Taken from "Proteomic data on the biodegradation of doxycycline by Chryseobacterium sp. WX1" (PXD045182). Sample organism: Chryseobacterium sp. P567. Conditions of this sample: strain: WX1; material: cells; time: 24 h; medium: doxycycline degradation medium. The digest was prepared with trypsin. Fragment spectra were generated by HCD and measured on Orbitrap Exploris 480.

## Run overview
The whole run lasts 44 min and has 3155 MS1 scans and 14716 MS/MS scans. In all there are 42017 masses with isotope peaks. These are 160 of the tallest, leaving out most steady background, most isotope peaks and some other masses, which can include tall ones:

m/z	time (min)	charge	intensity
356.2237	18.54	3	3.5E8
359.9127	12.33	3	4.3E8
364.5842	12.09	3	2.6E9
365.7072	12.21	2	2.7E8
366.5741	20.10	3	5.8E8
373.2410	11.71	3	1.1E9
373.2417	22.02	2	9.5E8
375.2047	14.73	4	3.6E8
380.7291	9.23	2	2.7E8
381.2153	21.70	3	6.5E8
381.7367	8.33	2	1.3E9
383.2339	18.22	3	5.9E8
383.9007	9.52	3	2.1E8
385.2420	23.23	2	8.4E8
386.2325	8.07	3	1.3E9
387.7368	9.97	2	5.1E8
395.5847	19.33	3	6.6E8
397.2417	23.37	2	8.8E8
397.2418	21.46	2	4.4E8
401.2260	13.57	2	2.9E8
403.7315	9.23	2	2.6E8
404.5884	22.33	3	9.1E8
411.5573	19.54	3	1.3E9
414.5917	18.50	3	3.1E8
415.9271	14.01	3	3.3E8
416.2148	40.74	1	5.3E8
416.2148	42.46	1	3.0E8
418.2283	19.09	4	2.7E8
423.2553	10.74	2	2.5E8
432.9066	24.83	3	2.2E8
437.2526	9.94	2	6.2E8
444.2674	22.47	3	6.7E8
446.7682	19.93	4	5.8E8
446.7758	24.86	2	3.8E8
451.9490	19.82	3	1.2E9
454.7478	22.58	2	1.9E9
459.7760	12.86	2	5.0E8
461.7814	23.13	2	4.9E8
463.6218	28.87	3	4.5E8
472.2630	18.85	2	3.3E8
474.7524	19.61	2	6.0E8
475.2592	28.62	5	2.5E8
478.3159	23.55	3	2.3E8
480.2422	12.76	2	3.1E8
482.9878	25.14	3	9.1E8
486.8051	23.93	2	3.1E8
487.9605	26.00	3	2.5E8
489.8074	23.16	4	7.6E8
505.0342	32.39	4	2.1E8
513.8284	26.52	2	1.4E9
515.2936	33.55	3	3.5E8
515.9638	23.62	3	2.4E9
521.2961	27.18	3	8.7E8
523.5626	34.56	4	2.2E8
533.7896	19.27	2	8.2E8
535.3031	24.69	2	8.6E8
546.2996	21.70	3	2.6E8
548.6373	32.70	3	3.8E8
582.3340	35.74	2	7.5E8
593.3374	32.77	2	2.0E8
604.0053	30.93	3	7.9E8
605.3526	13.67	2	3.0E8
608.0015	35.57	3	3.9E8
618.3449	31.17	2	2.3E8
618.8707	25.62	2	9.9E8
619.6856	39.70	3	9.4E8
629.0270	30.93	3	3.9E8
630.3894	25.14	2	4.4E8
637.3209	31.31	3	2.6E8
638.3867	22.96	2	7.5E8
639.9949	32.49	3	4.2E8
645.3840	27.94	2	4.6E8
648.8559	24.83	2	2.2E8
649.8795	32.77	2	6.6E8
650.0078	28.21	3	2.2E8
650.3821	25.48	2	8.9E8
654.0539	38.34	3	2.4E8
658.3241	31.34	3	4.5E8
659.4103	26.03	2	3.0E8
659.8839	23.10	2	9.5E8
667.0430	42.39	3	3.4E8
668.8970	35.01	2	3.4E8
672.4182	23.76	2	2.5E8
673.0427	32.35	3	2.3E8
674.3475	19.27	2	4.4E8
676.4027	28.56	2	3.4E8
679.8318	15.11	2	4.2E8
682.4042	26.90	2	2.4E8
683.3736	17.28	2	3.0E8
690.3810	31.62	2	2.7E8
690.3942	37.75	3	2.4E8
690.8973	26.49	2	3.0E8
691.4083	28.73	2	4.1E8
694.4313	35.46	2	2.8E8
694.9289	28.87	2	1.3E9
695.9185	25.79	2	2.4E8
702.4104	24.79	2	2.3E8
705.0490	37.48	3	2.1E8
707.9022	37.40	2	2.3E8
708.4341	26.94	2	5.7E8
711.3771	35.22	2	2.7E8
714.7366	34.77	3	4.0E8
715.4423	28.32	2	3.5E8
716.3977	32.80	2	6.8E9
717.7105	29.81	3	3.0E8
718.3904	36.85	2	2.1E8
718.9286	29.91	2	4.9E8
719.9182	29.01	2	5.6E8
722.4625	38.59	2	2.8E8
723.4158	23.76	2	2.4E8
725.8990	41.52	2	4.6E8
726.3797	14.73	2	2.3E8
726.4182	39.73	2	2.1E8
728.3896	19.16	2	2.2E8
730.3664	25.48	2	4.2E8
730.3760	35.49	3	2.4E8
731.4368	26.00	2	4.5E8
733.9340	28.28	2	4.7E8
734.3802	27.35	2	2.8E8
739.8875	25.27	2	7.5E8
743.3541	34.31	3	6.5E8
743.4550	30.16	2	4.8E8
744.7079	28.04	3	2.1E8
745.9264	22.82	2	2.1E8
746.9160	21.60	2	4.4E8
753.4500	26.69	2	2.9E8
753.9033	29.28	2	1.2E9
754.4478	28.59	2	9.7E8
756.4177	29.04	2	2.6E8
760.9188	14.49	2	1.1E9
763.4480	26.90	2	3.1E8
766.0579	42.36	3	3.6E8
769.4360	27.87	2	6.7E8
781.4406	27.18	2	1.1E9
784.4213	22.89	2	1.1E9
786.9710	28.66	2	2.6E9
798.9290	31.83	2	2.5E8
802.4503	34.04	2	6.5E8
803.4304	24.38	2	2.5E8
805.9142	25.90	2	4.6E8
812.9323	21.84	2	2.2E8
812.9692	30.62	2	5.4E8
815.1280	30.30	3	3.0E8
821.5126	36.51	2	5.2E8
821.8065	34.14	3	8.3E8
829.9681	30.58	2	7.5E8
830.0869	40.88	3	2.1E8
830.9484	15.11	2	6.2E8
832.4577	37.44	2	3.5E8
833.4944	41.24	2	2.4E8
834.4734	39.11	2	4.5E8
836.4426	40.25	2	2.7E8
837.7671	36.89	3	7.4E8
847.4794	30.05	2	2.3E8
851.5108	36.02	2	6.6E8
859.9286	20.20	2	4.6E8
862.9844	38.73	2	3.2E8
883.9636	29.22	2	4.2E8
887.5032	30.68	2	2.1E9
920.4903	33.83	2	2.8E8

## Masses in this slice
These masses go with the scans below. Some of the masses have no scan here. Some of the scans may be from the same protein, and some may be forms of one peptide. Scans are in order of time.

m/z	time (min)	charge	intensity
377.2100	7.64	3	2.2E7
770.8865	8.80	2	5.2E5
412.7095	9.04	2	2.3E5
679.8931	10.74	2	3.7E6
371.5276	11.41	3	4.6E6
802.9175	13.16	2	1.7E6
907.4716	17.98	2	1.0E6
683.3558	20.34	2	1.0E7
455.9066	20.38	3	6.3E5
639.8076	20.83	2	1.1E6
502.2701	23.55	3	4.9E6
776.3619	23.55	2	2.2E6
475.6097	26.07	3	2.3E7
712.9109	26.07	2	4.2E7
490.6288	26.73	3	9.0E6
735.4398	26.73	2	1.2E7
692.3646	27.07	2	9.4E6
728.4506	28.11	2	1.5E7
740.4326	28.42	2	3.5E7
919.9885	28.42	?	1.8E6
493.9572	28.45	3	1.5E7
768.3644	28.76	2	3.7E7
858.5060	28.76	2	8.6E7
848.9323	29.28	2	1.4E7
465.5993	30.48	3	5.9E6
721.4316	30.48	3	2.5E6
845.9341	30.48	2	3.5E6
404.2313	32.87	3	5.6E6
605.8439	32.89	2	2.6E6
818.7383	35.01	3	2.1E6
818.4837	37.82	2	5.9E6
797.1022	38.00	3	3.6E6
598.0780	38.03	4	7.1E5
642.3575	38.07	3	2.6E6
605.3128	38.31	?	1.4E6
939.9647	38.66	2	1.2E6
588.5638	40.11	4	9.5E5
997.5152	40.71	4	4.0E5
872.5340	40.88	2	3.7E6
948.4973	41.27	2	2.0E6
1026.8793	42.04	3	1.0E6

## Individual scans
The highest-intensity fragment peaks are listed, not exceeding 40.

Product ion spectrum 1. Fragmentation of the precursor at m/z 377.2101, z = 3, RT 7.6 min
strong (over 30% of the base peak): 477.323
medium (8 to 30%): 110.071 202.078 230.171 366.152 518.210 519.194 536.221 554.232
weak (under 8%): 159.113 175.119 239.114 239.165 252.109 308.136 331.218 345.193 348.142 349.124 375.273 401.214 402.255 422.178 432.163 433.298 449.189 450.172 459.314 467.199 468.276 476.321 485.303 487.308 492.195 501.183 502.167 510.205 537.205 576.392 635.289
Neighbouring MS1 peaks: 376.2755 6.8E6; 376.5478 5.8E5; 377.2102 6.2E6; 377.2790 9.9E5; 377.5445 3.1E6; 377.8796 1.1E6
Peptide: NNHTSVTK(+229.16)
Estimated confidence: high
Source protein: ATP-dependent zinc metalloprotease FtsH (hflB, A0A411DRB5, Chryseobacterium indologenes)
Interpreted peaks: 110.071: Imm-H, 230.171: cleaved tag, 239.114: internal-HT, 239.165: y(2)(2+), 252.109: internal-NH, 348.142: b(3)-H2O, 349.124: b(3)-NH3, 366.152: b(3), 449.189: b(4)-H2O, 450.172: b(4)-NH3, 459.314: y(2)-H2O, 467.199: b(4), 477.323: y(2), 536.221: b(5)-H2O, 537.205: b(5)-NH3, 554.232: b(5), 576.392: y(3), 635.289: b(6)-H2O

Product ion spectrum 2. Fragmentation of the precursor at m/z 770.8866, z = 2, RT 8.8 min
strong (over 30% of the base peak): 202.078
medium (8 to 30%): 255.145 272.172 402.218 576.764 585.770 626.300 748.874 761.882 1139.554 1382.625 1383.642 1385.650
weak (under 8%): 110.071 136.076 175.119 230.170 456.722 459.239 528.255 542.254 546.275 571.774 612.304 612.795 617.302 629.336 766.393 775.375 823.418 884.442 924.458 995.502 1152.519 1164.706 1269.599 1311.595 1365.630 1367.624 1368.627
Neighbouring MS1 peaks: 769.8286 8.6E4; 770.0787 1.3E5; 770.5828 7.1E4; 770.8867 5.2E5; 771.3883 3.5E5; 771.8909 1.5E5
Peptide: (+229.16)-GDGSATGHGNSVPR
Estimated confidence: very high
Source protein: FAD-binding dehydrogenase (EU348_07765, A0A411DL24, Chryseobacterium indologenes)
Interpreted peaks: 110.071: Imm-H, 175.119: y(1), 230.170: cleaved tag, 255.145: y(2)-NH3, 272.172: y(2), 402.218: b(2), 456.722: b(8)(2+), 459.239: b(3), 528.255: b(4)-H2O, 542.254: b(10)(2+), 546.275: b(4), 576.764: b(11)-H2O(2+), 585.770: b(11)(2+), 612.304: y(6)-NH3, 617.302: b(5), 626.300: b(12)-H2O(2+), 629.336: y(6), 761.882: precursor-H2O(2+), 766.393: y(7), 775.375: b(7), 823.418: y(8), 924.458: y(9), 995.502: y(10), 1139.554: y(12), 1152.519: b(11)-H2O, 1269.599: b(12)

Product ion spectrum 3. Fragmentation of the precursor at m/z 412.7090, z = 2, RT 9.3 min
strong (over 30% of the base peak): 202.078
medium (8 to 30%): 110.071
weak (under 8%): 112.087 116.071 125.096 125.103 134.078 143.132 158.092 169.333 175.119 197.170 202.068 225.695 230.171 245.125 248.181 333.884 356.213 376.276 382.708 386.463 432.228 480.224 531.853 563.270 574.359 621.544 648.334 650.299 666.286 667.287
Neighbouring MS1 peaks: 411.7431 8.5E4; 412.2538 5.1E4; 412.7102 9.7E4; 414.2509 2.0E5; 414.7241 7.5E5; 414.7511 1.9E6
Peptide: no peptide assigned

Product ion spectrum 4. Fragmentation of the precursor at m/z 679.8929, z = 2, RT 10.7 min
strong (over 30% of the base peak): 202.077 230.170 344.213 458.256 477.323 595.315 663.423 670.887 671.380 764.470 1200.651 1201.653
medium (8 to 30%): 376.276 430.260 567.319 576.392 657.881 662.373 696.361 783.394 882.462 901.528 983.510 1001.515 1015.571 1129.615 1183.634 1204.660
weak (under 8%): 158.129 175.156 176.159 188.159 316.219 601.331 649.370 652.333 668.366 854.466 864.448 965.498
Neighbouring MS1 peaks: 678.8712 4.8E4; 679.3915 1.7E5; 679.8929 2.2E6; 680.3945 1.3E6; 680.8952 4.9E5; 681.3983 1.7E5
Compared with scan 1, the neutral mass is about 229.16 Da heavier. The peaks in common include scan 1's y(2) and y(3). Moved by the same mass: scan 1's b(3) to 595.315, b(4) to 696.361, b(5) to 783.394.
Peptide: (+229.16)-NNHTSVTK(+229.16)
Estimated confidence: very high
Source protein: ATP-dependent zinc metalloprotease FtsH (hflB, A0A411DRB5, Chryseobacterium indologenes)
Interpreted peaks: 230.170: cleaved tag, 316.219: a(1), 344.213: b(1), 376.276: y(1), 430.260: a(2), 458.256: b(2), 477.323: y(2), 567.319: a(3), 576.392: y(3), 595.315: b(3), 663.423: y(4), 668.366: a(4), 670.887: precursor-H2O(2+), 671.380: precursor-NH3(2+), 696.361: b(4), 764.470: y(5), 783.394: b(5), 854.466: a(6), 864.448: b(6)-H2O, 882.462: b(6), 901.528: y(6), 965.498: b(7)-H2O, 983.510: b(7), 1015.571: y(7)

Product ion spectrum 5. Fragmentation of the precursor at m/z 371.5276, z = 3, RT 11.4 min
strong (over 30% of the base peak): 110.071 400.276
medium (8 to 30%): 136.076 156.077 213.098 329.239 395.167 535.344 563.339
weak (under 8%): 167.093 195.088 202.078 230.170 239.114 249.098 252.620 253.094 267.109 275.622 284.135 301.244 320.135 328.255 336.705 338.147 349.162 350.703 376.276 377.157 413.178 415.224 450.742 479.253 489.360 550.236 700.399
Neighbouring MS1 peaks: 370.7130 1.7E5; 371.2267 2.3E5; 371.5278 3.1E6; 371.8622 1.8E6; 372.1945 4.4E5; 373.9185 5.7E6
Peptide: (+229.16)-VAYHEAGH
Estimated confidence: very high
Source protein: ATP-dependent zinc metalloprotease FtsH (hflB, A0A411DRB5, Chryseobacterium indologenes)
Interpreted peaks: 110.071: Imm-H, 136.076: Imm-Y, 156.077: y(1), 195.088: y(2)-H2O, 213.098: y(2), 230.170: cleaved tag, 239.114: internal-HE-CO, 249.098: internal-HE-H2O, 267.109: internal-HE, 275.622: y(5)(2+), 284.135: y(3), 301.244: a(1), 320.135: internal-HEA-H2O, 329.239: b(1), 338.147: internal-HEA, 350.703: b(4)(2+), 395.167: y(4)-H2O, 400.276: b(2), 413.178: y(4), 415.224: b(5)(2+), 450.742: b(6)(2+), 479.253: b(7)(2+), 535.344: a(3), 550.236: y(5), 563.339: b(3), 700.399: b(4)

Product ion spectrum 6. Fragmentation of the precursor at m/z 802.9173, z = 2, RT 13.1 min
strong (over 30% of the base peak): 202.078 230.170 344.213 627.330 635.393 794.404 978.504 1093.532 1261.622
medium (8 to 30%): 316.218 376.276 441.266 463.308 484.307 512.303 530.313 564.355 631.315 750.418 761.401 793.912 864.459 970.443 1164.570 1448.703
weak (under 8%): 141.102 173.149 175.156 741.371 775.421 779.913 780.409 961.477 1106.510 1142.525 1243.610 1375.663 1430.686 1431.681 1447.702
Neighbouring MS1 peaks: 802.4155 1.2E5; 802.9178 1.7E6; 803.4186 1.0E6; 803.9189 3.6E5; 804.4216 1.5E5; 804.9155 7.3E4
Peptide: (+229.16)-NPAN(+0.98)NNDATSK(+229.16)
Estimated confidence: very high
Source protein: T9SS type A sorting domain-containing protein (EU348_15750, A0A411DQD8, Chryseobacterium indologenes)
Interpreted peaks: 230.170: cleaved tag, 316.218: a(1), 344.213: b(1), 376.276: y(1), 441.266: b(2), 463.308: y(2), 484.307: a(3), 512.303: b(3), 564.355: y(3), 627.330: b(4), 631.315: y(10)(2+), 635.393: y(4), 741.371: b(5), 750.418: y(5), 793.912: precursor-H2O(2+), 794.404: precursor-NH3(2+), 864.459: y(6), 961.477: y(7)-NH3, 970.443: b(7), 978.504: y(7), 1093.532: y(8), 1142.525: b(9), 1164.570: y(9), 1243.610: y(10)-H2O, 1261.622: y(10)

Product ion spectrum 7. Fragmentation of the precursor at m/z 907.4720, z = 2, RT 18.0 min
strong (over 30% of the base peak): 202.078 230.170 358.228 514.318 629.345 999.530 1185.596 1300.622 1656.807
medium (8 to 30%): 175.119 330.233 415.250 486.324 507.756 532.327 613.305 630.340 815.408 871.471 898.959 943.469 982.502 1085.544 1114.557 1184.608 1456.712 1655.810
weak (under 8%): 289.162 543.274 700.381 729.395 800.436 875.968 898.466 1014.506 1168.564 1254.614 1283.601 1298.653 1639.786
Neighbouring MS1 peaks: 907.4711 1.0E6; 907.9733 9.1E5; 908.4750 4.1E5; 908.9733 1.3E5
Peptide: (+229.16)-QGVN(+0.98)ADQAAVNVQNR
Estimated confidence: very high
Source protein: Efflux RND transporter permease subunit (EU348_18560, A0A411DRR7, Chryseobacterium indologenes)
Interpreted peaks: 175.119: y(1), 230.170: cleaved tag, 289.162: y(2), 330.233: a(1), 358.228: b(1), 415.250: b(2), 486.324: a(3), 514.318: b(3), 613.305: y(5)-NH3, 629.345: b(4), 700.381: b(5), 729.395: y(6), 800.436: y(7), 815.408: b(6), 871.471: y(8), 898.466: precursor-H2O(2+), 898.959: precursor-NH3(2+), 943.469: b(7), 982.502: y(9)-NH3, 999.530: y(9), 1014.506: b(8), 1085.544: b(9), 1114.557: y(10), 1168.564: y(11)-NH3, 1184.608: b(10), 1185.596: y(11), 1283.601: y(12)-NH3, 1298.653: b(11), 1300.622: y(12), 1456.712: y(14)

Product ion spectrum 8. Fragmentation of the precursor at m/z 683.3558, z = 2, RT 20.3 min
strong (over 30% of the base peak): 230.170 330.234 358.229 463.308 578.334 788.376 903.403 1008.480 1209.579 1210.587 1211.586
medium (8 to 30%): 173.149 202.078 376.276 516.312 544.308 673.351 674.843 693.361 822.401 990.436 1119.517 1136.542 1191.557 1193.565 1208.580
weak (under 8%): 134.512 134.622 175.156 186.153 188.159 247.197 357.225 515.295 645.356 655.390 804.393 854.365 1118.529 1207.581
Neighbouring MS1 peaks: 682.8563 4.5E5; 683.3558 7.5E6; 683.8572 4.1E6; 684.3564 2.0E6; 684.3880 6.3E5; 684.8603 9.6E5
Peptide: (+229.16)-QWEDN(+0.98)SK(+229.16)
Estimated confidence: very high
Source protein: Amino acid adenylation domain-containing protein (EG352_15500, A0AAD1DWC7, Chryseobacterium indologenes)
Interpreted peaks: 230.170: cleaved tag, 330.234: a(1), 358.229: b(1), 376.276: y(1), 463.308: y(2), 516.312: a(2), 544.308: b(2), 578.334: y(3), 645.356: a(3), 673.351: b(3), 674.843: precursor-NH3(2+), 693.361: y(4), 788.376: b(4), 804.393: y(5)-H2O, 822.401: y(5), 903.403: b(5), 990.436: b(6), 1008.480: y(6)

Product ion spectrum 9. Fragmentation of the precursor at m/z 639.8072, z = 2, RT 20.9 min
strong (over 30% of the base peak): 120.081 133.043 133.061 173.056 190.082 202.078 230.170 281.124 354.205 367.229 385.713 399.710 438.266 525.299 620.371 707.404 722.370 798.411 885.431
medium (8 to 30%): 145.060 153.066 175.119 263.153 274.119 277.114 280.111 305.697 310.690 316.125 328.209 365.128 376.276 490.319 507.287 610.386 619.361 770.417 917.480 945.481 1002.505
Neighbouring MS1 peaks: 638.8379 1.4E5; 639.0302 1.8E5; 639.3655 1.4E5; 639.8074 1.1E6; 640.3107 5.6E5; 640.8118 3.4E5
Peptide: (+229.16)-HASIC(+57.02)FGSGN
Estimated confidence: very high
Source protein: Aldehyde dehydrogenase family protein (EG352_12460, A0AAD0YX26, Chryseobacterium indologenes)
Interpreted peaks: 120.081: Imm-F, 133.043: Imm-C(cam), 133.061: y(1), 145.060: internal-GS, 173.056: y(2)-NH3, 190.082: y(2), 230.170: cleaved tag, 277.114: y(3), 316.125: y(4)-H2O, 365.128: internal-C(+57.02)FG, 367.229: b(1), 399.710: b(5)(2+), 438.266: b(2), 507.287: b(3)-H2O, 525.299: b(3), 620.371: b(4)-H2O, 770.417: a(5), 798.411: b(5), 917.480: a(6), 945.481: b(6), 1002.505: b(7)

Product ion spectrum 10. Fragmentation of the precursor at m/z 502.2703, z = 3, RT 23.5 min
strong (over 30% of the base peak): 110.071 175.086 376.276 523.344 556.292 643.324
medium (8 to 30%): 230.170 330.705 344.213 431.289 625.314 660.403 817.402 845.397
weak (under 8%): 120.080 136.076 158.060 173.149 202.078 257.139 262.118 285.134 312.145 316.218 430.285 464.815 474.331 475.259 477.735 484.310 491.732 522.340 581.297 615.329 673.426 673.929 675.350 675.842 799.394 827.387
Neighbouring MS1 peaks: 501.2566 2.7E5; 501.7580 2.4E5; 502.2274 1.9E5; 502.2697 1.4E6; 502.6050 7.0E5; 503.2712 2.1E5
Peptide: (+229.16)-NPDSW(+15.99)HFK(+229.16)
Estimated confidence: high
Source protein: cytochrome-c oxidase (ccoN, A0AAD0YWJ4, Chryseobacterium indologenes)
Interpreted peaks: 110.071: Imm-H, 120.080: Imm-F, 230.170: cleaved tag, 257.139: internal-HF-CO, 285.134: internal-HF, 316.218: a(1), 330.705: y(3)(2+), 344.213: b(1), 376.276: y(1), 475.259: y(5)(2+), 491.732: b(6)(2+), 523.344: y(2), 556.292: b(3), 581.297: y(7)(2+), 615.329: a(4), 625.314: b(4)-H2O, 643.324: b(4), 660.403: y(3), 817.402: a(5), 827.387: b(5)-H2O, 845.397: b(5)

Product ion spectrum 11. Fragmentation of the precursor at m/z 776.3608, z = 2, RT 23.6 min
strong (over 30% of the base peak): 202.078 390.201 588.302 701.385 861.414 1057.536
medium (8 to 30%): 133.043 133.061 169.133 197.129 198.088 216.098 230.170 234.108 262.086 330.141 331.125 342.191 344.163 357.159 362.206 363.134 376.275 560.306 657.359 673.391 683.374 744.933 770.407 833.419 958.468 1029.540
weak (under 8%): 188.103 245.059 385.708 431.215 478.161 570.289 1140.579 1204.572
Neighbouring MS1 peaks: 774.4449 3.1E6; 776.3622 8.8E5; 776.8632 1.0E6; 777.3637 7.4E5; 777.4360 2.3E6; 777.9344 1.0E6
Peptide: (+229.16)-C(+57.02)PTIC(+57.02)PVM(+15.99)NTN
Estimated confidence: very high
Source protein: SCO family protein (EU348_12605, A0A411DU77, Chryseobacterium indologenes)
Interpreted peaks: 133.043: Imm-C(cam), 133.061: y(1), 169.133: internal-PV-CO, 197.129: internal-PV, 216.098: y(2)-H2O, 230.170: cleaved tag, 234.108: y(2), 262.086: internal-M(+15.99)N, 330.141: y(3)-H2O, 331.125: y(3)-NH3, 344.163: internal-PVM(+15.99), 357.159: internal-C(+57.02)PV, 362.206: a(1), 363.134: internal-M(+15.99)NT, 390.201: b(1), 478.161: y(4)-NH3, 560.306: a(3), 570.289: b(3)-H2O, 588.302: b(3), 673.391: a(4), 683.374: b(4)-H2O, 701.385: b(4), 833.419: a(5), 861.414: b(5), 958.468: b(6), 1029.540: a(7), 1057.536: b(7), 1140.579: b(8)-CH4SO, 1204.572: b(8)

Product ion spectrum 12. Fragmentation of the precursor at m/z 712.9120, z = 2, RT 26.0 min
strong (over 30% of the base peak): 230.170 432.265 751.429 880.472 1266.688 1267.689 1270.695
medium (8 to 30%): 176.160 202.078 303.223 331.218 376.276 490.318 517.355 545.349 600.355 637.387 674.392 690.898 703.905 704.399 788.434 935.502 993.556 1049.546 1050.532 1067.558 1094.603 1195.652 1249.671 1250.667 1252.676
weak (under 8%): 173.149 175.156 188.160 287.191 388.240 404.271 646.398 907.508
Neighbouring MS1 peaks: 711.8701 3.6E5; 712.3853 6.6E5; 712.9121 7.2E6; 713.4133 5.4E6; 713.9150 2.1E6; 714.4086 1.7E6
Peptide: (+229.16)-TTIENFNK(+229.16)
Estimated confidence: very high
Source protein: N-acetyl-alpha-D-glucosaminyl L-malate synthase BshA (bshA, A0A5R9PMK5, Chryseobacterium indologenes)
Interpreted peaks: 230.170: cleaved tag, 303.223: a(1), 331.218: b(1), 376.276: y(1), 404.271: a(2), 432.265: b(2), 490.318: y(2), 517.355: a(3), 545.349: b(3), 637.387: y(3), 646.398: a(4), 674.392: b(4), 703.905: precursor-H2O(2+), 704.399: precursor-NH3(2+), 751.429: y(4), 788.434: b(5), 880.472: y(5), 907.508: a(6), 935.502: b(6), 993.556: y(6), 1049.546: b(7), 1094.603: y(7)

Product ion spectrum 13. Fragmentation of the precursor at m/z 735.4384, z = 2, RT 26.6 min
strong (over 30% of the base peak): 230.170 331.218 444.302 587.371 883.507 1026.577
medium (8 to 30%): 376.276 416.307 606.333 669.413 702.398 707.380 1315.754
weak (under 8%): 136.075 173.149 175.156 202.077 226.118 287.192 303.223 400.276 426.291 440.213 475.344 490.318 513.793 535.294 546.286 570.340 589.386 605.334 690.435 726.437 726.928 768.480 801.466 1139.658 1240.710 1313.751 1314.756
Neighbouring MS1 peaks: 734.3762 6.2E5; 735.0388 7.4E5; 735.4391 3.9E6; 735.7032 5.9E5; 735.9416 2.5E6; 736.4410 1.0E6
Peptide: (+229.16)-TLPQVDPNK(+229.16)
Estimated confidence: very high
Source protein: G-D-S-L family lipolytic protein (EU348_18175, A0A411DRJ9, Chryseobacterium indologenes)
Interpreted peaks: 226.118: internal-PQ, 230.170: cleaved tag, 303.223: a(1), 331.218: b(1), 376.276: y(1), 416.307: a(2), 426.291: b(2)-H2O, 440.213: internal-PQVD, 444.302: b(2), 490.318: y(2), 513.793: y(7)(2+), 570.340: y(8)(2+), 587.371: y(3), 669.413: b(4), 702.398: y(4), 726.437: precursor-H2O(2+), 726.928: precursor-NH3(2+), 768.480: b(5), 801.466: y(5), 883.507: b(6), 1026.577: y(7), 1139.658: y(8)

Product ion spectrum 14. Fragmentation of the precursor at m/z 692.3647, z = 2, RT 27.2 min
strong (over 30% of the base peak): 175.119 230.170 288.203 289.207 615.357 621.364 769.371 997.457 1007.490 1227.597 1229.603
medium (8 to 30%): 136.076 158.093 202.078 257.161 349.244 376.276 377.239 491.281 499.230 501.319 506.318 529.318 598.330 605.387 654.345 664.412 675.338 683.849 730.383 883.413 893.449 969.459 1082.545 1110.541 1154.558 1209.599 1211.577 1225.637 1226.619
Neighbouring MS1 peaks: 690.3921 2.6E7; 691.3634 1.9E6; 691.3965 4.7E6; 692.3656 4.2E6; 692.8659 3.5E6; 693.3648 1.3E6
Peptide: (+229.16)-FNYDNNIVR
Estimated confidence: very high
Source protein: cytochrome-c oxidase (ccoN, A0AAD0YWJ4, Chryseobacterium indologenes)
Interpreted peaks: 136.076: Imm-Y, 158.093: y(1)-NH3, 175.119: y(1), 230.170: cleaved tag, 257.161: y(2)-NH3, 349.244: a(1), 377.239: b(1), 491.281: b(2), 501.319: y(4), 598.330: y(5)-NH3, 615.357: y(5), 654.345: b(3), 683.849: precursor-NH3(2+), 730.383: y(6), 769.371: b(4), 883.413: b(5), 893.449: y(7), 969.459: a(6), 997.457: b(6), 1007.490: y(8), 1082.545: a(7), 1110.541: b(7), 1209.599: b(8)

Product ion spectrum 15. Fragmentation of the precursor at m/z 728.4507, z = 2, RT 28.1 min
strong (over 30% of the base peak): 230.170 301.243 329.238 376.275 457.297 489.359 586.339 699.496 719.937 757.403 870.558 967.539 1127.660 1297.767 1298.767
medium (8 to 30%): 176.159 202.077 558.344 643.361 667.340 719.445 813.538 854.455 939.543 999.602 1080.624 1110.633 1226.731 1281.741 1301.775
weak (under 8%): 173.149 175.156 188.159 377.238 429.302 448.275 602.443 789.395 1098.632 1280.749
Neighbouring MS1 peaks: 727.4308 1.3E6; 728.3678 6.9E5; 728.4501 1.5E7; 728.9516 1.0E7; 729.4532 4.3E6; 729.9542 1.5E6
Peptide: (+229.16)-VQEGNPILK(+229.16)
Estimated confidence: very high
Source protein: Aldehyde dehydrogenase family protein (EG352_12460, A0AAD0YX26, Chryseobacterium indologenes)
Interpreted peaks: 230.170: cleaved tag, 301.243: a(1), 329.238: b(1), 376.275: y(1), 429.302: a(2), 457.297: b(2), 489.359: y(2), 558.344: a(3), 586.339: b(3), 602.443: y(3), 643.361: b(4), 699.496: y(4), 719.445: precursor-H2O(2+), 719.937: precursor-NH3(2+), 757.403: b(5), 813.538: y(5), 854.455: b(6), 870.558: y(6), 939.543: a(7), 967.539: b(7), 999.602: y(7), 1080.624: b(8), 1110.633: y(8)-NH3, 1127.660: y(8)

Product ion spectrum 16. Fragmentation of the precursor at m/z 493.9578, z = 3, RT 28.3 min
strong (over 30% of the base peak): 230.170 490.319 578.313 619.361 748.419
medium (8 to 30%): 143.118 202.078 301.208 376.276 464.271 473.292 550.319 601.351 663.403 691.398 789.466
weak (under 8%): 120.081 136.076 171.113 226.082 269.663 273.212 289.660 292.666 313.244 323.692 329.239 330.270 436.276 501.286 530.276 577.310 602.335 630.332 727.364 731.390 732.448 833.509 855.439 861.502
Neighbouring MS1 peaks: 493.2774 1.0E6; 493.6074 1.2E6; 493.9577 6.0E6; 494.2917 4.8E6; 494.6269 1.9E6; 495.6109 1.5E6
Peptide: (+229.16)-AYNIGIENK(+229.16)
Estimated confidence: very high
Source protein: Uncharacterized protein (EU348_08950, A0A411DLY9, Chryseobacterium indologenes)
Interpreted peaks: 136.076: Imm-Y, 143.118: internal-IG-CO, 171.113: internal-IG, 230.170: cleaved tag, 273.212: a(1), 301.208: b(1), 376.276: y(1), 436.276: a(2), 464.271: b(2), 473.292: y(2)-NH3, 490.319: y(2), 550.319: a(3), 578.313: b(3), 601.351: y(3)-H2O, 602.335: y(3)-NH3, 619.361: y(3), 663.403: a(4), 691.398: b(4), 731.390: b(5)-NH3, 732.448: y(4), 748.419: b(5), 789.466: y(5), 833.509: a(6), 861.502: b(6)

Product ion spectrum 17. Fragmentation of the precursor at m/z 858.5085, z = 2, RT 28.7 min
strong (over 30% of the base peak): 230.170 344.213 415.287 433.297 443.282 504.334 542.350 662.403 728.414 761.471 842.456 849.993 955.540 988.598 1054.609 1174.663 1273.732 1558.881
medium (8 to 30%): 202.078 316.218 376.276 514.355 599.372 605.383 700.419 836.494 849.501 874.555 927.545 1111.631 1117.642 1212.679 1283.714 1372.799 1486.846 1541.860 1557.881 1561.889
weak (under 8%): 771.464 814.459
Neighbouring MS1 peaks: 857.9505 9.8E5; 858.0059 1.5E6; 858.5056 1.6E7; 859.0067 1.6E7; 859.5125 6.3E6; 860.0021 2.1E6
Peptide: (+229.16)-NVVGENLVGTAGK(+229.16)
Estimated confidence: very high
Source protein: Uncharacterized protein (EU348_17490, A0A411DR84, Chryseobacterium indologenes)
Interpreted peaks: 230.170: cleaved tag, 316.218: a(1), 344.213: b(1), 376.276: y(1), 415.287: a(2), 433.297: y(2), 443.282: b(2), 504.334: y(3), 514.355: a(3), 542.350: b(3), 599.372: b(4), 605.383: y(4), 662.403: y(5), 700.419: a(5), 728.414: b(5), 761.471: y(6), 814.459: a(6), 842.456: b(6), 849.501: precursor-H2O(2+), 849.993: precursor-NH3(2+), 874.555: y(7), 927.545: a(7), 955.540: b(7), 988.598: y(8), 1054.609: b(8), 1111.631: b(9), 1117.642: y(9), 1174.663: y(10), 1212.679: b(10), 1273.732: y(11), 1283.714: b(11), 1372.799: y(12)

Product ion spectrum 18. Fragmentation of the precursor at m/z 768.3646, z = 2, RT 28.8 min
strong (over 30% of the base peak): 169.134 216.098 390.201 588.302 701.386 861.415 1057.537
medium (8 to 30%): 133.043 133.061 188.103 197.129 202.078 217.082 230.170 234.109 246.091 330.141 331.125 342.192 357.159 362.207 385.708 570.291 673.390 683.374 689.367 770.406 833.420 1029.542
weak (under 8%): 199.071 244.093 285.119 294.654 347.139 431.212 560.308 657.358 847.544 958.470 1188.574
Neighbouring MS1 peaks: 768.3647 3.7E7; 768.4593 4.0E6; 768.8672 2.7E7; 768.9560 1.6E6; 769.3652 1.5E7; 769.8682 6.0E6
Relative to scan 11, this peptide measures about 15.99 Da lighter. Shared peaks include scan 11's b(1), b(3), b(4), b(5), b(6), b(7), y(1) and y(2). Shifted by that mass: that scan's b(8) to 1188.574.
Peptide: (+229.16)-C(+57.02)PTIC(+57.02)PVMNTN
Estimated confidence: very high
Source protein: SCO family protein (EU348_12605, A0A411DU77, Chryseobacterium indologenes)
Interpreted peaks: 133.043: Imm-C(cam), 133.061: y(1), 169.134: internal-PV-CO, 197.129: internal-PV, 216.098: y(2)-H2O, 217.082: y(2)-NH3, 230.170: cleaved tag, 234.109: y(2), 246.091: internal-MN, 330.141: y(3)-H2O, 331.125: y(3)-NH3, 347.139: internal-MNT, 357.159: internal-C(+57.02)PV, 362.207: a(1), 390.201: b(1), 560.308: a(3), 570.291: b(3)-H2O, 588.302: b(3), 673.390: a(4), 683.374: b(4)-H2O, 701.386: b(4), 833.420: a(5), 861.415: b(5), 958.470: b(6), 1029.542: a(7), 1057.537: b(7), 1188.574: b(8)

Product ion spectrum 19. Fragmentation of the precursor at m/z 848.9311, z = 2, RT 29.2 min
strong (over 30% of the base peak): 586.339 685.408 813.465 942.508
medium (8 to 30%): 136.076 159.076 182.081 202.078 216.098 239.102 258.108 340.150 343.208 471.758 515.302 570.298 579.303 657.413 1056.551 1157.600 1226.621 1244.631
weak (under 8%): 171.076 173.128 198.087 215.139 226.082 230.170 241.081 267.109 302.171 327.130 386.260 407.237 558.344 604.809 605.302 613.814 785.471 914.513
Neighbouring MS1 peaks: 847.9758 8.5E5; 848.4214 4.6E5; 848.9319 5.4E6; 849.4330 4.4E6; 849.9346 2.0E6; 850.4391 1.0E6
Peptide: (+229.16)-GVEAVQENTSITGY
Estimated confidence: very high
Source protein: Efflux RND transporter permease subunit (EU348_18560, A0A411DRR7, Chryseobacterium indologenes)
Interpreted peaks: 136.076: Imm-Y, 159.076: internal-TG, 182.081: y(1), 198.087: internal-NT-H2O, 215.139: internal-IT, 216.098: internal-NT, 230.170: cleaved tag, 239.102: y(2), 258.108: internal-QE, 302.171: internal-TSI, 340.150: y(3), 386.260: b(2), 515.302: b(3), 558.344: a(4), 586.339: b(4), 657.413: a(5), 685.408: b(5), 785.471: a(6), 813.465: b(6), 914.513: a(7), 942.508: b(7), 1056.551: b(8), 1157.600: b(9), 1226.621: b(10)-H2O, 1244.631: b(10)

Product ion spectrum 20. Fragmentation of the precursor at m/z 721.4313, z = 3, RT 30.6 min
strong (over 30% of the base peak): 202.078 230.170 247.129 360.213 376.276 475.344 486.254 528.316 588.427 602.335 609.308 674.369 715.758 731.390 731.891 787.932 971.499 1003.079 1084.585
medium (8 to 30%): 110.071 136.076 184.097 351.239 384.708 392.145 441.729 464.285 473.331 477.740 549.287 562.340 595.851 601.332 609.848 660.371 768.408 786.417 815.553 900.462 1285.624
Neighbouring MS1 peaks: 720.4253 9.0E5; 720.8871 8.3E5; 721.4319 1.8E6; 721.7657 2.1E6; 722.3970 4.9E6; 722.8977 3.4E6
Peptide: (+229.16)-NK(+229.16)PEQYENIIVK(+229.16)
Estimated confidence: very high
Source protein: Efflux RND transporter permease subunit (EU348_18560, A0A411DRR7, Chryseobacterium indologenes)
Interpreted peaks: 136.076: Imm-Y, 230.170: cleaved tag, 351.239: b(2)(2+), 376.276: y(1), 464.285: b(4)(2+), 475.344: y(2), 528.316: b(5)(2+), 588.427: y(3), 601.332: b(6)-NH3(2+), 609.848: b(6)(2+), 674.369: b(7)(2+), 715.758: precursor-NH3(3+), 731.390: b(8)(2+), 731.891: b(8)(2+) isotope, 787.932: b(9)(2+), 815.553: y(5)

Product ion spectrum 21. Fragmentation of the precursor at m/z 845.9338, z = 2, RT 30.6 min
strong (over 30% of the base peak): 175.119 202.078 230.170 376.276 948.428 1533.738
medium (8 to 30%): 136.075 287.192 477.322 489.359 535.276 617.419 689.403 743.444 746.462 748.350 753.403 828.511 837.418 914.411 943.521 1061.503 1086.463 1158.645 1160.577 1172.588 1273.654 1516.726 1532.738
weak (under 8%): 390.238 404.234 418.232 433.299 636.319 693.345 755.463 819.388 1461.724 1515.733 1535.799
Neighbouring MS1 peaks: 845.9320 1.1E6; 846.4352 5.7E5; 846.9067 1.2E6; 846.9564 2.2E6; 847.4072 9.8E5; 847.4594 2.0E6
Peptide: (+229.16)-GMTNDAEIVLQDR
Estimated confidence: very high
Source protein: Efflux RND transporter permease subunit (EU348_18560, A0A411DRR7, Chryseobacterium indologenes)
Interpreted peaks: 175.119: y(1), 230.170: cleaved tag, 287.192: b(1), 390.238: a(2), 418.232: b(2), 743.444: y(6), 748.350: b(5), 819.388: b(6), 837.418: precursor-NH3(2+), 943.521: y(8), 948.428: b(7), 1061.503: b(8), 1160.577: b(9), 1172.588: y(10), 1273.654: b(10)

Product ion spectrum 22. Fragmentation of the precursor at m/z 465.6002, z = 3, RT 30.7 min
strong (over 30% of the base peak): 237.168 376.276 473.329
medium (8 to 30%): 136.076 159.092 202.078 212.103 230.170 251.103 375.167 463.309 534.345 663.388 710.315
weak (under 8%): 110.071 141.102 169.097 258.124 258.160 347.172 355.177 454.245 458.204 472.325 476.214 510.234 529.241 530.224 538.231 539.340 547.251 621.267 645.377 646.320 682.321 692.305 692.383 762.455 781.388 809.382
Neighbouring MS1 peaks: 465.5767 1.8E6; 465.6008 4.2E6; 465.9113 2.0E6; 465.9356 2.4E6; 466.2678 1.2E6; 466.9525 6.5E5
Peptide: YPNYTAVIPK(+229.16)
Estimated confidence: very high
Source protein: Beta sliding clamp (dnaN, A0A1Z3W2L5, Chryseobacterium indologenes)
Interpreted peaks: 136.076: Imm-Y, 212.103: internal-PN, 230.170: cleaved tag, 237.168: y(2)(2+), 347.172: a(3), 375.167: b(3), 376.276: y(1), 473.329: y(2), 476.214: internal-PNYT, 510.234: a(4), 538.231: b(4), 547.251: internal-PNYTA, 621.267: b(5)-H2O, 646.320: internal-PNYTAV, 682.321: a(6), 692.305: b(6)-H2O, 710.315: b(6), 781.388: a(7), 809.382: b(7)

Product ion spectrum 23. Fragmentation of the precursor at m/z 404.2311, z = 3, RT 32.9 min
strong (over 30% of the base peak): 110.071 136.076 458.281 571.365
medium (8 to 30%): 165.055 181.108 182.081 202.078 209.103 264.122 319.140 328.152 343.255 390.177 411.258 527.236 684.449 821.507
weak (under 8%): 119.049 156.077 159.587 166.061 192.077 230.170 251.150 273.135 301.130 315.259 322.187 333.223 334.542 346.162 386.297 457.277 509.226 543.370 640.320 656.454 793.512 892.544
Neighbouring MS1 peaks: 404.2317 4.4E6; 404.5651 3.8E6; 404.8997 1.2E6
Peptide: (+229.16)-LDLLHAHY
Estimated confidence: very high
Source protein: N-acetyl-alpha-D-glucosaminyl L-malate synthase BshA (bshA, A0A5R9PMK5, Chryseobacterium indologenes)
Interpreted peaks: 110.071: Imm-H, 136.076: Imm-Y, 181.108: internal-HA-CO, 182.081: y(1), 209.103: internal-HA, 230.170: cleaved tag, 251.150: internal-LH, 264.122: y(4)(2+), 301.130: y(2)-H2O, 315.259: a(1), 319.140: y(2), 322.187: internal-LHA, 343.255: b(1), 346.162: internal-HAH, 390.177: y(3), 411.258: b(5)(2+), 458.281: b(2), 509.226: y(4)-H2O, 527.236: y(4), 543.370: a(3), 571.365: b(3), 640.320: y(5), 656.454: a(4), 684.449: b(4), 793.512: a(5), 821.507: b(5), 892.544: b(6)

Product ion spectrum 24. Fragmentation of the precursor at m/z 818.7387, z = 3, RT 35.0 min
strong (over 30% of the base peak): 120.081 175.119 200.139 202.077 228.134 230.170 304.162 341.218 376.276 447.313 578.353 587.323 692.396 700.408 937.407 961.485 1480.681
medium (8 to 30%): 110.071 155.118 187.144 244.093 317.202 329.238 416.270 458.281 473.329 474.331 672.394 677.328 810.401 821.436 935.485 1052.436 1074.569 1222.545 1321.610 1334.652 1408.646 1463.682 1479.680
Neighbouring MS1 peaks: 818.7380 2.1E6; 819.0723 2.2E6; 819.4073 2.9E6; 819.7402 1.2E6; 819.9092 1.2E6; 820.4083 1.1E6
Peptide: NILASSNEDVTIDFNENMAK(+229.16)
Estimated confidence: high
Source protein: a variant or close relative of Beta sliding clamp (dnaN, A0A1Z3W2L5, Chryseobacterium indologenes)
Interpreted peaks: 120.081: Imm-F, 200.139: a(2), 228.134: b(2), 230.170: cleaved tag, 341.218: b(3), 376.276: y(1), 447.313: y(2), 578.353: y(3), 692.396: y(4), 821.436: y(5), 935.485: y(6)

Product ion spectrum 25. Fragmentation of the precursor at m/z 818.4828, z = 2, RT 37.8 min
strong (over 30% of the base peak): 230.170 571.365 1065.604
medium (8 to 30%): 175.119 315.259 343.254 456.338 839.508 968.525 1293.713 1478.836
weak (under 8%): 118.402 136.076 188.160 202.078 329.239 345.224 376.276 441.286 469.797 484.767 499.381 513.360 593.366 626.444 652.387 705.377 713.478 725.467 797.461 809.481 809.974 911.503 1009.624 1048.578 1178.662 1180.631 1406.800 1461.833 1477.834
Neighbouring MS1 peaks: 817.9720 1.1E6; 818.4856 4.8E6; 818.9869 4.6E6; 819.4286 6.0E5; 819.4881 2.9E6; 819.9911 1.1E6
Peptide: (+229.16)-ILN(+0.98)PENGPLIAVR
Estimated confidence: very high
Source protein: FAD-binding dehydrogenase (EU348_07765, A0A411DL24, Chryseobacterium indologenes)
Interpreted peaks: 175.119: y(1), 230.170: cleaved tag, 315.259: a(1), 343.254: b(1), 345.224: y(3), 441.286: y(4)-NH3, 456.338: b(2), 571.365: b(3), 725.467: y(7), 797.461: b(5), 809.481: precursor-H2O(2+), 809.974: precursor-NH3(2+), 839.508: y(8), 911.503: b(6), 968.525: b(7), 1048.578: y(10)-NH3, 1065.604: y(10), 1178.662: b(9), 1180.631: y(11), 1293.713: y(12)

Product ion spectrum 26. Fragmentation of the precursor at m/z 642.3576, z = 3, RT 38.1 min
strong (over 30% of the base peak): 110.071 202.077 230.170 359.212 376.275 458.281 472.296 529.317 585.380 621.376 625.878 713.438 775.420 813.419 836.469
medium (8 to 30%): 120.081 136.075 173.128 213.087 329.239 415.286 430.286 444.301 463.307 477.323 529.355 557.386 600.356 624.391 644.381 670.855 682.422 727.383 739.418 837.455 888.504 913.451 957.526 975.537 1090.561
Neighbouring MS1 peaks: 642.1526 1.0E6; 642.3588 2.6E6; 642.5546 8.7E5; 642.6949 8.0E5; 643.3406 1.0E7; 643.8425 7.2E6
Peptide: (+229.16)-EIATMLSISEGTSK(+229.16)
Estimated confidence: very high
Source protein: Sigma-70 family RNA polymerase sigma factor (CRDW_10800, A0ABN7CBF0, Chryseobacterium gambrini)
Interpreted peaks: 230.170: cleaved tag, 359.212: b(1), 376.275: y(1), 444.301: a(2), 463.307: y(2), 472.296: b(2), 621.376: y(4), 644.381: b(4), 775.420: b(5), 837.455: y(6), 888.504: b(6), 957.526: b(7)-H2O, 975.537: b(7)

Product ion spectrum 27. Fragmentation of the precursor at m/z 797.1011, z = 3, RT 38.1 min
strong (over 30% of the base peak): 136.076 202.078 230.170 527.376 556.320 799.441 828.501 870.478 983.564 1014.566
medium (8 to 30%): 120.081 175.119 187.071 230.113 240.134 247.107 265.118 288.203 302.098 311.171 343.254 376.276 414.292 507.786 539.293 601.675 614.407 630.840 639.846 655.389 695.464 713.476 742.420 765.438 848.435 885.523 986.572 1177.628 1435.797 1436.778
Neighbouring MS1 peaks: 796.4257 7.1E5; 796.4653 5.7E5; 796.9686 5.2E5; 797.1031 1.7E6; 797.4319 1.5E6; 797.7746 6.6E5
Peptide: (+229.16)-IAISVN(+0.98)GEYTQLAGSVPAAAAR
Estimated confidence: very high
Source protein: T9SS type A sorting domain-containing protein (EU348_15750, A0A411DQD8, Chryseobacterium indologenes)
Interpreted peaks: 136.076: Imm-Y, 175.119: y(1), 187.071: internal-GE, 230.113: internal-TQ, 230.170: cleaved tag, 240.134: internal-PAA, 247.107: internal-YT-H2O, 265.118: internal-YT, 302.098: internal-N(+0.98)GE, 311.171: internal-PAAA, 343.254: b(1), 414.292: b(2), 527.376: b(3), 539.293: y(6)-NH3, 556.320: y(6), 614.407: b(4), 655.389: y(7), 695.464: b(5)-H2O, 713.476: b(5), 742.420: y(8), 799.441: y(9), 828.501: b(6), 870.478: y(10), 885.523: b(7), 983.564: y(11), 986.572: a(8), 1014.566: b(8), 1177.628: b(9)

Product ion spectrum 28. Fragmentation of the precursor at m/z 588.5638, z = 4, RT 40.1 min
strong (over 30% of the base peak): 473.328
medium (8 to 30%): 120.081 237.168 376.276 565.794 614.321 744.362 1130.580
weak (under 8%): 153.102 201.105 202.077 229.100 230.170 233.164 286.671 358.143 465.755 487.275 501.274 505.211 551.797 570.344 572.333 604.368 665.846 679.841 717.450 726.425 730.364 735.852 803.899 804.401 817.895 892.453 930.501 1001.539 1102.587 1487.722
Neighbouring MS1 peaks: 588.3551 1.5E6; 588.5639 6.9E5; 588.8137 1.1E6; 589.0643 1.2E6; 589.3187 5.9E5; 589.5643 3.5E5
Peptide: (+229.16)-RADLMNAEPMEFIMPK(+229.16)
Estimated confidence: very high
Source protein: Beta sliding clamp (dnaN, A0A1Z3W2L5, Chryseobacterium indologenes)
Interpreted peaks: 120.081: Imm-F, 201.105: internal-PM-CO, 229.100: internal-PM, 230.170: cleaved tag, 237.168: y(2)(2+), 286.671: b(3)(2+), 358.143: internal-EPM, 376.276: y(1), 465.755: b(6)(2+), 473.328: y(2), 501.274: b(7)(2+), 505.211: internal-PMEF, 565.794: b(8)(2+), 572.333: b(3), 604.368: y(3), 614.321: b(9)(2+), 679.841: b(10)(2+), 717.450: y(4), 735.852: b(11)-NH3(2+), 744.362: b(11)(2+), 817.895: b(12)(2+), 930.501: b(6), 1001.539: b(7), 1102.587: a(8), 1130.580: b(8), 1487.722: b(11)

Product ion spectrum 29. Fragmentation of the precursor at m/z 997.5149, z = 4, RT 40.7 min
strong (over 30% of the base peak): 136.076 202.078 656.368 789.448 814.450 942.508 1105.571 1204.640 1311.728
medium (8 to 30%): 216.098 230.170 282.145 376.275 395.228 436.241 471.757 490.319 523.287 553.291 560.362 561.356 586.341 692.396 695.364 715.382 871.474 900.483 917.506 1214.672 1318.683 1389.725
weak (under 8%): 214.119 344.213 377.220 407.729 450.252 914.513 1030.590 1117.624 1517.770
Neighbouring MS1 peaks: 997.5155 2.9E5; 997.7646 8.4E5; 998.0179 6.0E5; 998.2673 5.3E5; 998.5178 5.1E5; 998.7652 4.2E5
Peptide: (+229.16)-NIEEVGAYVNAQDC(+57.02)GIITNVANTPPSIQPMANK(+229.16)
Estimated confidence: very high
Source protein: T9SS type A sorting domain-containing protein (EU348_15750, A0A411DQD8, Chryseobacterium indologenes)
Interpreted peaks: 136.076: Imm-Y, 214.119: internal-VN, 216.098: internal-TN, 230.170: cleaved tag, 282.145: internal-PPS, 344.213: b(1), 376.275: y(1), 395.228: y(5)(2+), 490.319: y(2), 523.287: internal-PPSIQ, 561.356: y(3), 586.341: b(3), 656.368: y(10)(2+), 692.396: y(4), 715.382: b(4), 789.448: y(5), 814.450: b(5), 871.474: b(6), 900.483: y(6)-NH3, 914.513: a(7), 917.506: y(6), 942.508: b(7), 1030.590: y(7), 1105.571: b(8), 1117.624: y(8), 1204.640: b(9), 1214.672: y(9), 1311.728: y(10), 1318.683: b(10), 1389.725: b(11), 1517.770: b(12)

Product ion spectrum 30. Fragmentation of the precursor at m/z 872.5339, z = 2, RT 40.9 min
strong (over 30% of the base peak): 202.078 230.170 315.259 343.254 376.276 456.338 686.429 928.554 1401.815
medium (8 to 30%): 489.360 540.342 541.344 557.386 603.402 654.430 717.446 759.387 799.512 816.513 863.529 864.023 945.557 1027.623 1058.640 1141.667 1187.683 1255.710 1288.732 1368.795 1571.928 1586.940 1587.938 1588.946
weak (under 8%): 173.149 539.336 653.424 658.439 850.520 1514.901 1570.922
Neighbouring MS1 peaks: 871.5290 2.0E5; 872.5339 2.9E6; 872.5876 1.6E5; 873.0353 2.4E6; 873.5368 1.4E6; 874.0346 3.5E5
Peptide: (+229.16)-ILTELEVNNLK(+229.16)
Estimated confidence: very high
Source protein: Pseudouridine synthase (EU348_10845, A0A411DU56, Chryseobacterium indologenes)
Interpreted peaks: 230.170: cleaved tag, 315.259: a(1), 343.254: b(1), 376.276: y(1), 456.338: b(2), 489.360: y(2), 557.386: b(3), 603.402: y(3), 686.429: b(4), 717.446: y(4), 799.512: b(5), 816.513: y(5), 863.529: precursor-H2O(2+), 864.023: precursor-NH3(2+), 928.554: b(6), 945.557: y(6), 1027.623: b(7), 1058.640: y(7), 1141.667: b(8), 1187.683: y(8), 1255.710: b(9), 1288.732: y(9), 1368.795: b(10), 1401.815: y(10)

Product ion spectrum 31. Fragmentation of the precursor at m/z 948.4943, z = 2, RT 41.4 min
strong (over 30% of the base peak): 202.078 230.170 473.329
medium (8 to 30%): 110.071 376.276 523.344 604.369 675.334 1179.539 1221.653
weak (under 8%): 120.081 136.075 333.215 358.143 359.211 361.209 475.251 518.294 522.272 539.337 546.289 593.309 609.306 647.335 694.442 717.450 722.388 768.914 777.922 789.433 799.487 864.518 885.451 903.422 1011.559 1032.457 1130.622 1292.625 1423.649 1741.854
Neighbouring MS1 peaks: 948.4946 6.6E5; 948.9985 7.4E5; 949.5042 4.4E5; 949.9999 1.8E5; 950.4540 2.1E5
Relative to scan 28, the neutral mass is about 455.25 Da lighter. Recurring here: that scan's y(1), y(2), y(3) and y(4). Moved by the same mass: that scan's b(6) to 475.251 (b(2) here), b(7) to 546.289 (b(3) here), b(8) to 675.334 (b(4) here), b(11) to 1032.457 (b(7) here).
Peptide: (+229.16)-MNAEPMEFIMPK(+229.16)
Estimated confidence: very high
Source protein: Beta sliding clamp (dnaN, A0A1Z3W2L5, Chryseobacterium indologenes)
Interpreted peaks: 120.081: Imm-F, 230.170: cleaved tag, 333.215: a(1), 358.143: internal-EPM, 361.209: b(1), 376.276: y(1), 473.329: y(2), 475.251: b(2), 518.294: a(3), 546.289: b(3), 604.369: y(3), 647.335: a(4), 675.334: b(4), 717.450: y(4), 864.518: y(5), 903.422: b(6), 1032.457: b(7), 1179.539: b(8), 1221.653: y(8), 1292.625: b(9), 1423.649: b(10)

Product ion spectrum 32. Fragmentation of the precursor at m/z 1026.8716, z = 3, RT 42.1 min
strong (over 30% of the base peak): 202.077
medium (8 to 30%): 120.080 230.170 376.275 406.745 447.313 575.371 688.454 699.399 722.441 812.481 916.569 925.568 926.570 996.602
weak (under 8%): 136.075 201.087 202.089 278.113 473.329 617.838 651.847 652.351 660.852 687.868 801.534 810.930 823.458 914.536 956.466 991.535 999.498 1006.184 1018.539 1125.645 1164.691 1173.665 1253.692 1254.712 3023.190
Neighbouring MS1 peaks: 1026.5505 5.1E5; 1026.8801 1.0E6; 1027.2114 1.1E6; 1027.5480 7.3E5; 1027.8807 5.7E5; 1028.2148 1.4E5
Peptide: (+229.16)-HILEPGDIESAIDAAEAVGDDNIQK(+229.16)
Estimated confidence: low
Source protein: Metalloprotease (EU348_18280, A0A411DRP8, Chryseobacterium indologenes), if the peptide is right
Interpreted peaks: 230.170: cleaved tag, 376.275: y(1), 651.847: b(10)-H2O(2+), 652.351: b(10)-H2O(2+) isotope, 660.852: b(10)(2+), 722.441: b(4), 991.535: b(7), 1018.539: y(7)

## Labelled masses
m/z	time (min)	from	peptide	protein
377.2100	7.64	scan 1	NNHTSVTK(+229.16)	hflB
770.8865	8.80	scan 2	(+229.16)-GDGSATGHGNSVPR	FAD-binding dehydrogenase (A0A411DL24)
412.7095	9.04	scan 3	unassigned	-
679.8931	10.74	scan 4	(+229.16)-NNHTSVTK(+229.16)	hflB
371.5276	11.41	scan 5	(+229.16)-VAYHEAGH	hflB
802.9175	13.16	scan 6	(+229.16)-NPAN(+0.98)NNDATSK(+229.16)	T9SS type A sorting domain-containing protein (A0A411DQD8)
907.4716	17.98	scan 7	(+229.16)-QGVN(+0.98)ADQAAVNVQNR	Efflux RND transporter permease subunit (A0A411DRR7)
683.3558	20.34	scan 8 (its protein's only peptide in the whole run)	(+229.16)-QWEDN(+0.98)SK(+229.16)	Amino acid adenylation domain-containing protein (A0AAD1DWC7) (rests on one peptide)
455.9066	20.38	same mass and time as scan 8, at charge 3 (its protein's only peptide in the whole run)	(+229.16)-QWEDN(+0.98)SK(+229.16)	Amino acid adenylation domain-containing protein (A0AAD1DWC7) (rests on one peptide)
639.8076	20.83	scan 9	(+229.16)-HASIC(+57.02)FGSGN	Aldehyde dehydrogenase family protein (A0AAD0YX26)
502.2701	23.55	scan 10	(+229.16)-NPDSW(+15.99)HFK(+229.16)	ccoN
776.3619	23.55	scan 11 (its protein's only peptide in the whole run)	(+229.16)-C(+57.02)PTIC(+57.02)PVM(+15.99)NTN	SCO family protein (A0A411DU77) (rests on one peptide)
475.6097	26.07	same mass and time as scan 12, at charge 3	(+229.16)-TTIENFNK(+229.16)	bshA
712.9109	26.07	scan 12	(+229.16)-TTIENFNK(+229.16)	bshA
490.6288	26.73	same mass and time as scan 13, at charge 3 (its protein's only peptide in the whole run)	(+229.16)-TLPQVDPNK(+229.16)	G-D-S-L family lipolytic protein (A0A411DRJ9) (rests on one peptide)
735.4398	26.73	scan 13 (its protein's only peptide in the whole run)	(+229.16)-TLPQVDPNK(+229.16)	G-D-S-L family lipolytic protein (A0A411DRJ9) (rests on one peptide)
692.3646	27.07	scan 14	(+229.16)-FNYDNNIVR	ccoN
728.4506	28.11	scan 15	(+229.16)-VQEGNPILK(+229.16)	Aldehyde dehydrogenase family protein (A0AAD0YX26)
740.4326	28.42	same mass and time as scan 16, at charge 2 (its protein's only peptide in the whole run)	(+229.16)-AYNIGIENK(+229.16)	Uncharacterized protein (A0A411DLY9) (rests on one peptide)
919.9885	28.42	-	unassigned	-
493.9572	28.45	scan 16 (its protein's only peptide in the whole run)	(+229.16)-AYNIGIENK(+229.16)	Uncharacterized protein (A0A411DLY9) (rests on one peptide)
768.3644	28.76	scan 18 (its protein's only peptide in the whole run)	(+229.16)-C(+57.02)PTIC(+57.02)PVMNTN	SCO family protein (A0A411DU77) (rests on one peptide)
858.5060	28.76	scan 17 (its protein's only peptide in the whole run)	(+229.16)-NVVGENLVGTAGK(+229.16)	Uncharacterized protein (A0A411DR84) (rests on one peptide)
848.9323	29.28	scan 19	(+229.16)-GVEAVQENTSITGY	Efflux RND transporter permease subunit (A0A411DRR7)
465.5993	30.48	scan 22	YPNYTAVIPK(+229.16)	dnaN
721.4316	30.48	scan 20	(+229.16)-NK(+229.16)PEQYENIIVK(+229.16)	Efflux RND transporter permease subunit (A0A411DRR7)
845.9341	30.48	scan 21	(+229.16)-GMTNDAEIVLQDR	Efflux RND transporter permease subunit (A0A411DRR7)
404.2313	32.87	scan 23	(+229.16)-LDLLHAHY	bshA
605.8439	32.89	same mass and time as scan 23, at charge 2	(+229.16)-LDLLHAHY	bshA
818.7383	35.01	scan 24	NILASSNEDVTIDFNENMAK(+229.16)	a variant or close relative of dnaN
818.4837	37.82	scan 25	(+229.16)-ILN(+0.98)PENGPLIAVR	FAD-binding dehydrogenase (A0A411DL24)
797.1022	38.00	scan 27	(+229.16)-IAISVN(+0.98)GEYTQLAGSVPAAAAR	T9SS type A sorting domain-containing protein (A0A411DQD8)
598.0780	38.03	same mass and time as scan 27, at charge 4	(+229.16)-IAISVN(+0.98)GEYTQLAGSVPAAAAR	T9SS type A sorting domain-containing protein (A0A411DQD8)
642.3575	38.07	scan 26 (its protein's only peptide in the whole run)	(+229.16)-EIATMLSISEGTSK(+229.16)	Sigma-70 family RNA polymerase sigma factor (A0ABN7CBF0) (rests on one peptide)
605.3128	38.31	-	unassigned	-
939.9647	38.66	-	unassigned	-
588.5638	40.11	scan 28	(+229.16)-RADLMNAEPMEFIMPK(+229.16)	dnaN
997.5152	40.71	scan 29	(+229.16)-NIEEVGAYVNAQDC(+57.02)GIITNVANTPPSIQPMANK(+229.16)	T9SS type A sorting domain-containing protein (A0A411DQD8)
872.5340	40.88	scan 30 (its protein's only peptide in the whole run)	(+229.16)-ILTELEVNNLK(+229.16)	Pseudouridine synthase (A0A411DU56) (rests on one peptide)
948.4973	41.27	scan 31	(+229.16)-MNAEPMEFIMPK(+229.16)	dnaN
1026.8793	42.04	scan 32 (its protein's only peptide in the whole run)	(+229.16)-HILEPGDIESAIDAAEAVGDDNIQK(+229.16) (uncertain)	Metalloprotease (A0A411DRP8), if the peptide is right (rests on one peptide)

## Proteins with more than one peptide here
- Scans 1, 4 and 5: 2 peptides of ATP-dependent zinc metalloprotease FtsH (hflB, A0A411DRB5, Chryseobacterium indologenes). These scans cover residues 412-419 and 448-455 of its 673 residues.
- Scans 2 and 25: 2 peptides of FAD-binding dehydrogenase (EU348_07765, A0A411DL24, Chryseobacterium indologenes). These scans cover residues 128-141 and 467-479 of its 552 residues.
- Scans 6, 27 and 29: 3 peptides of T9SS type A sorting domain-containing protein (EU348_15750, A0A411DQD8, Chryseobacterium indologenes). These scans cover residues 205-226, 324-334 and 411-443 of its 986 residues.
- Scans 7, 19, 20 and 21: 4 peptides of Efflux RND transporter permease subunit (EU348_18560, A0A411DRR7, Chryseobacterium indologenes). These scans cover residues 96-110, 240-251, 601-614 and 675-687 of its 1052 residues.
- Scans 9 and 15: 2 peptides of Aldehyde dehydrogenase family protein (EG352_12460, A0AAD0YX26, Chryseobacterium indologenes). These scans cover residues 134-143 and 325-333 of its 430 residues.
- Scans 10 and 14: 2 peptides of cytochrome-c oxidase (ccoN, A0AAD0YWJ4, Chryseobacterium indologenes). These scans cover residues 6-14 and 629-636 of its 759 residues.
- Scans 12 and 23: 2 peptides of N-acetyl-alpha-D-glucosaminyl L-malate synthase BshA (bshA, A0A5R9PMK5, Chryseobacterium indologenes). These scans cover residues 85-92 and 370-377 of its 382 residues.
- Scans 22, 24, 28 and 31: 4 peptides of Beta sliding clamp (dnaN, A0A1Z3W2L5, Chryseobacterium indologenes) or of its close relatives.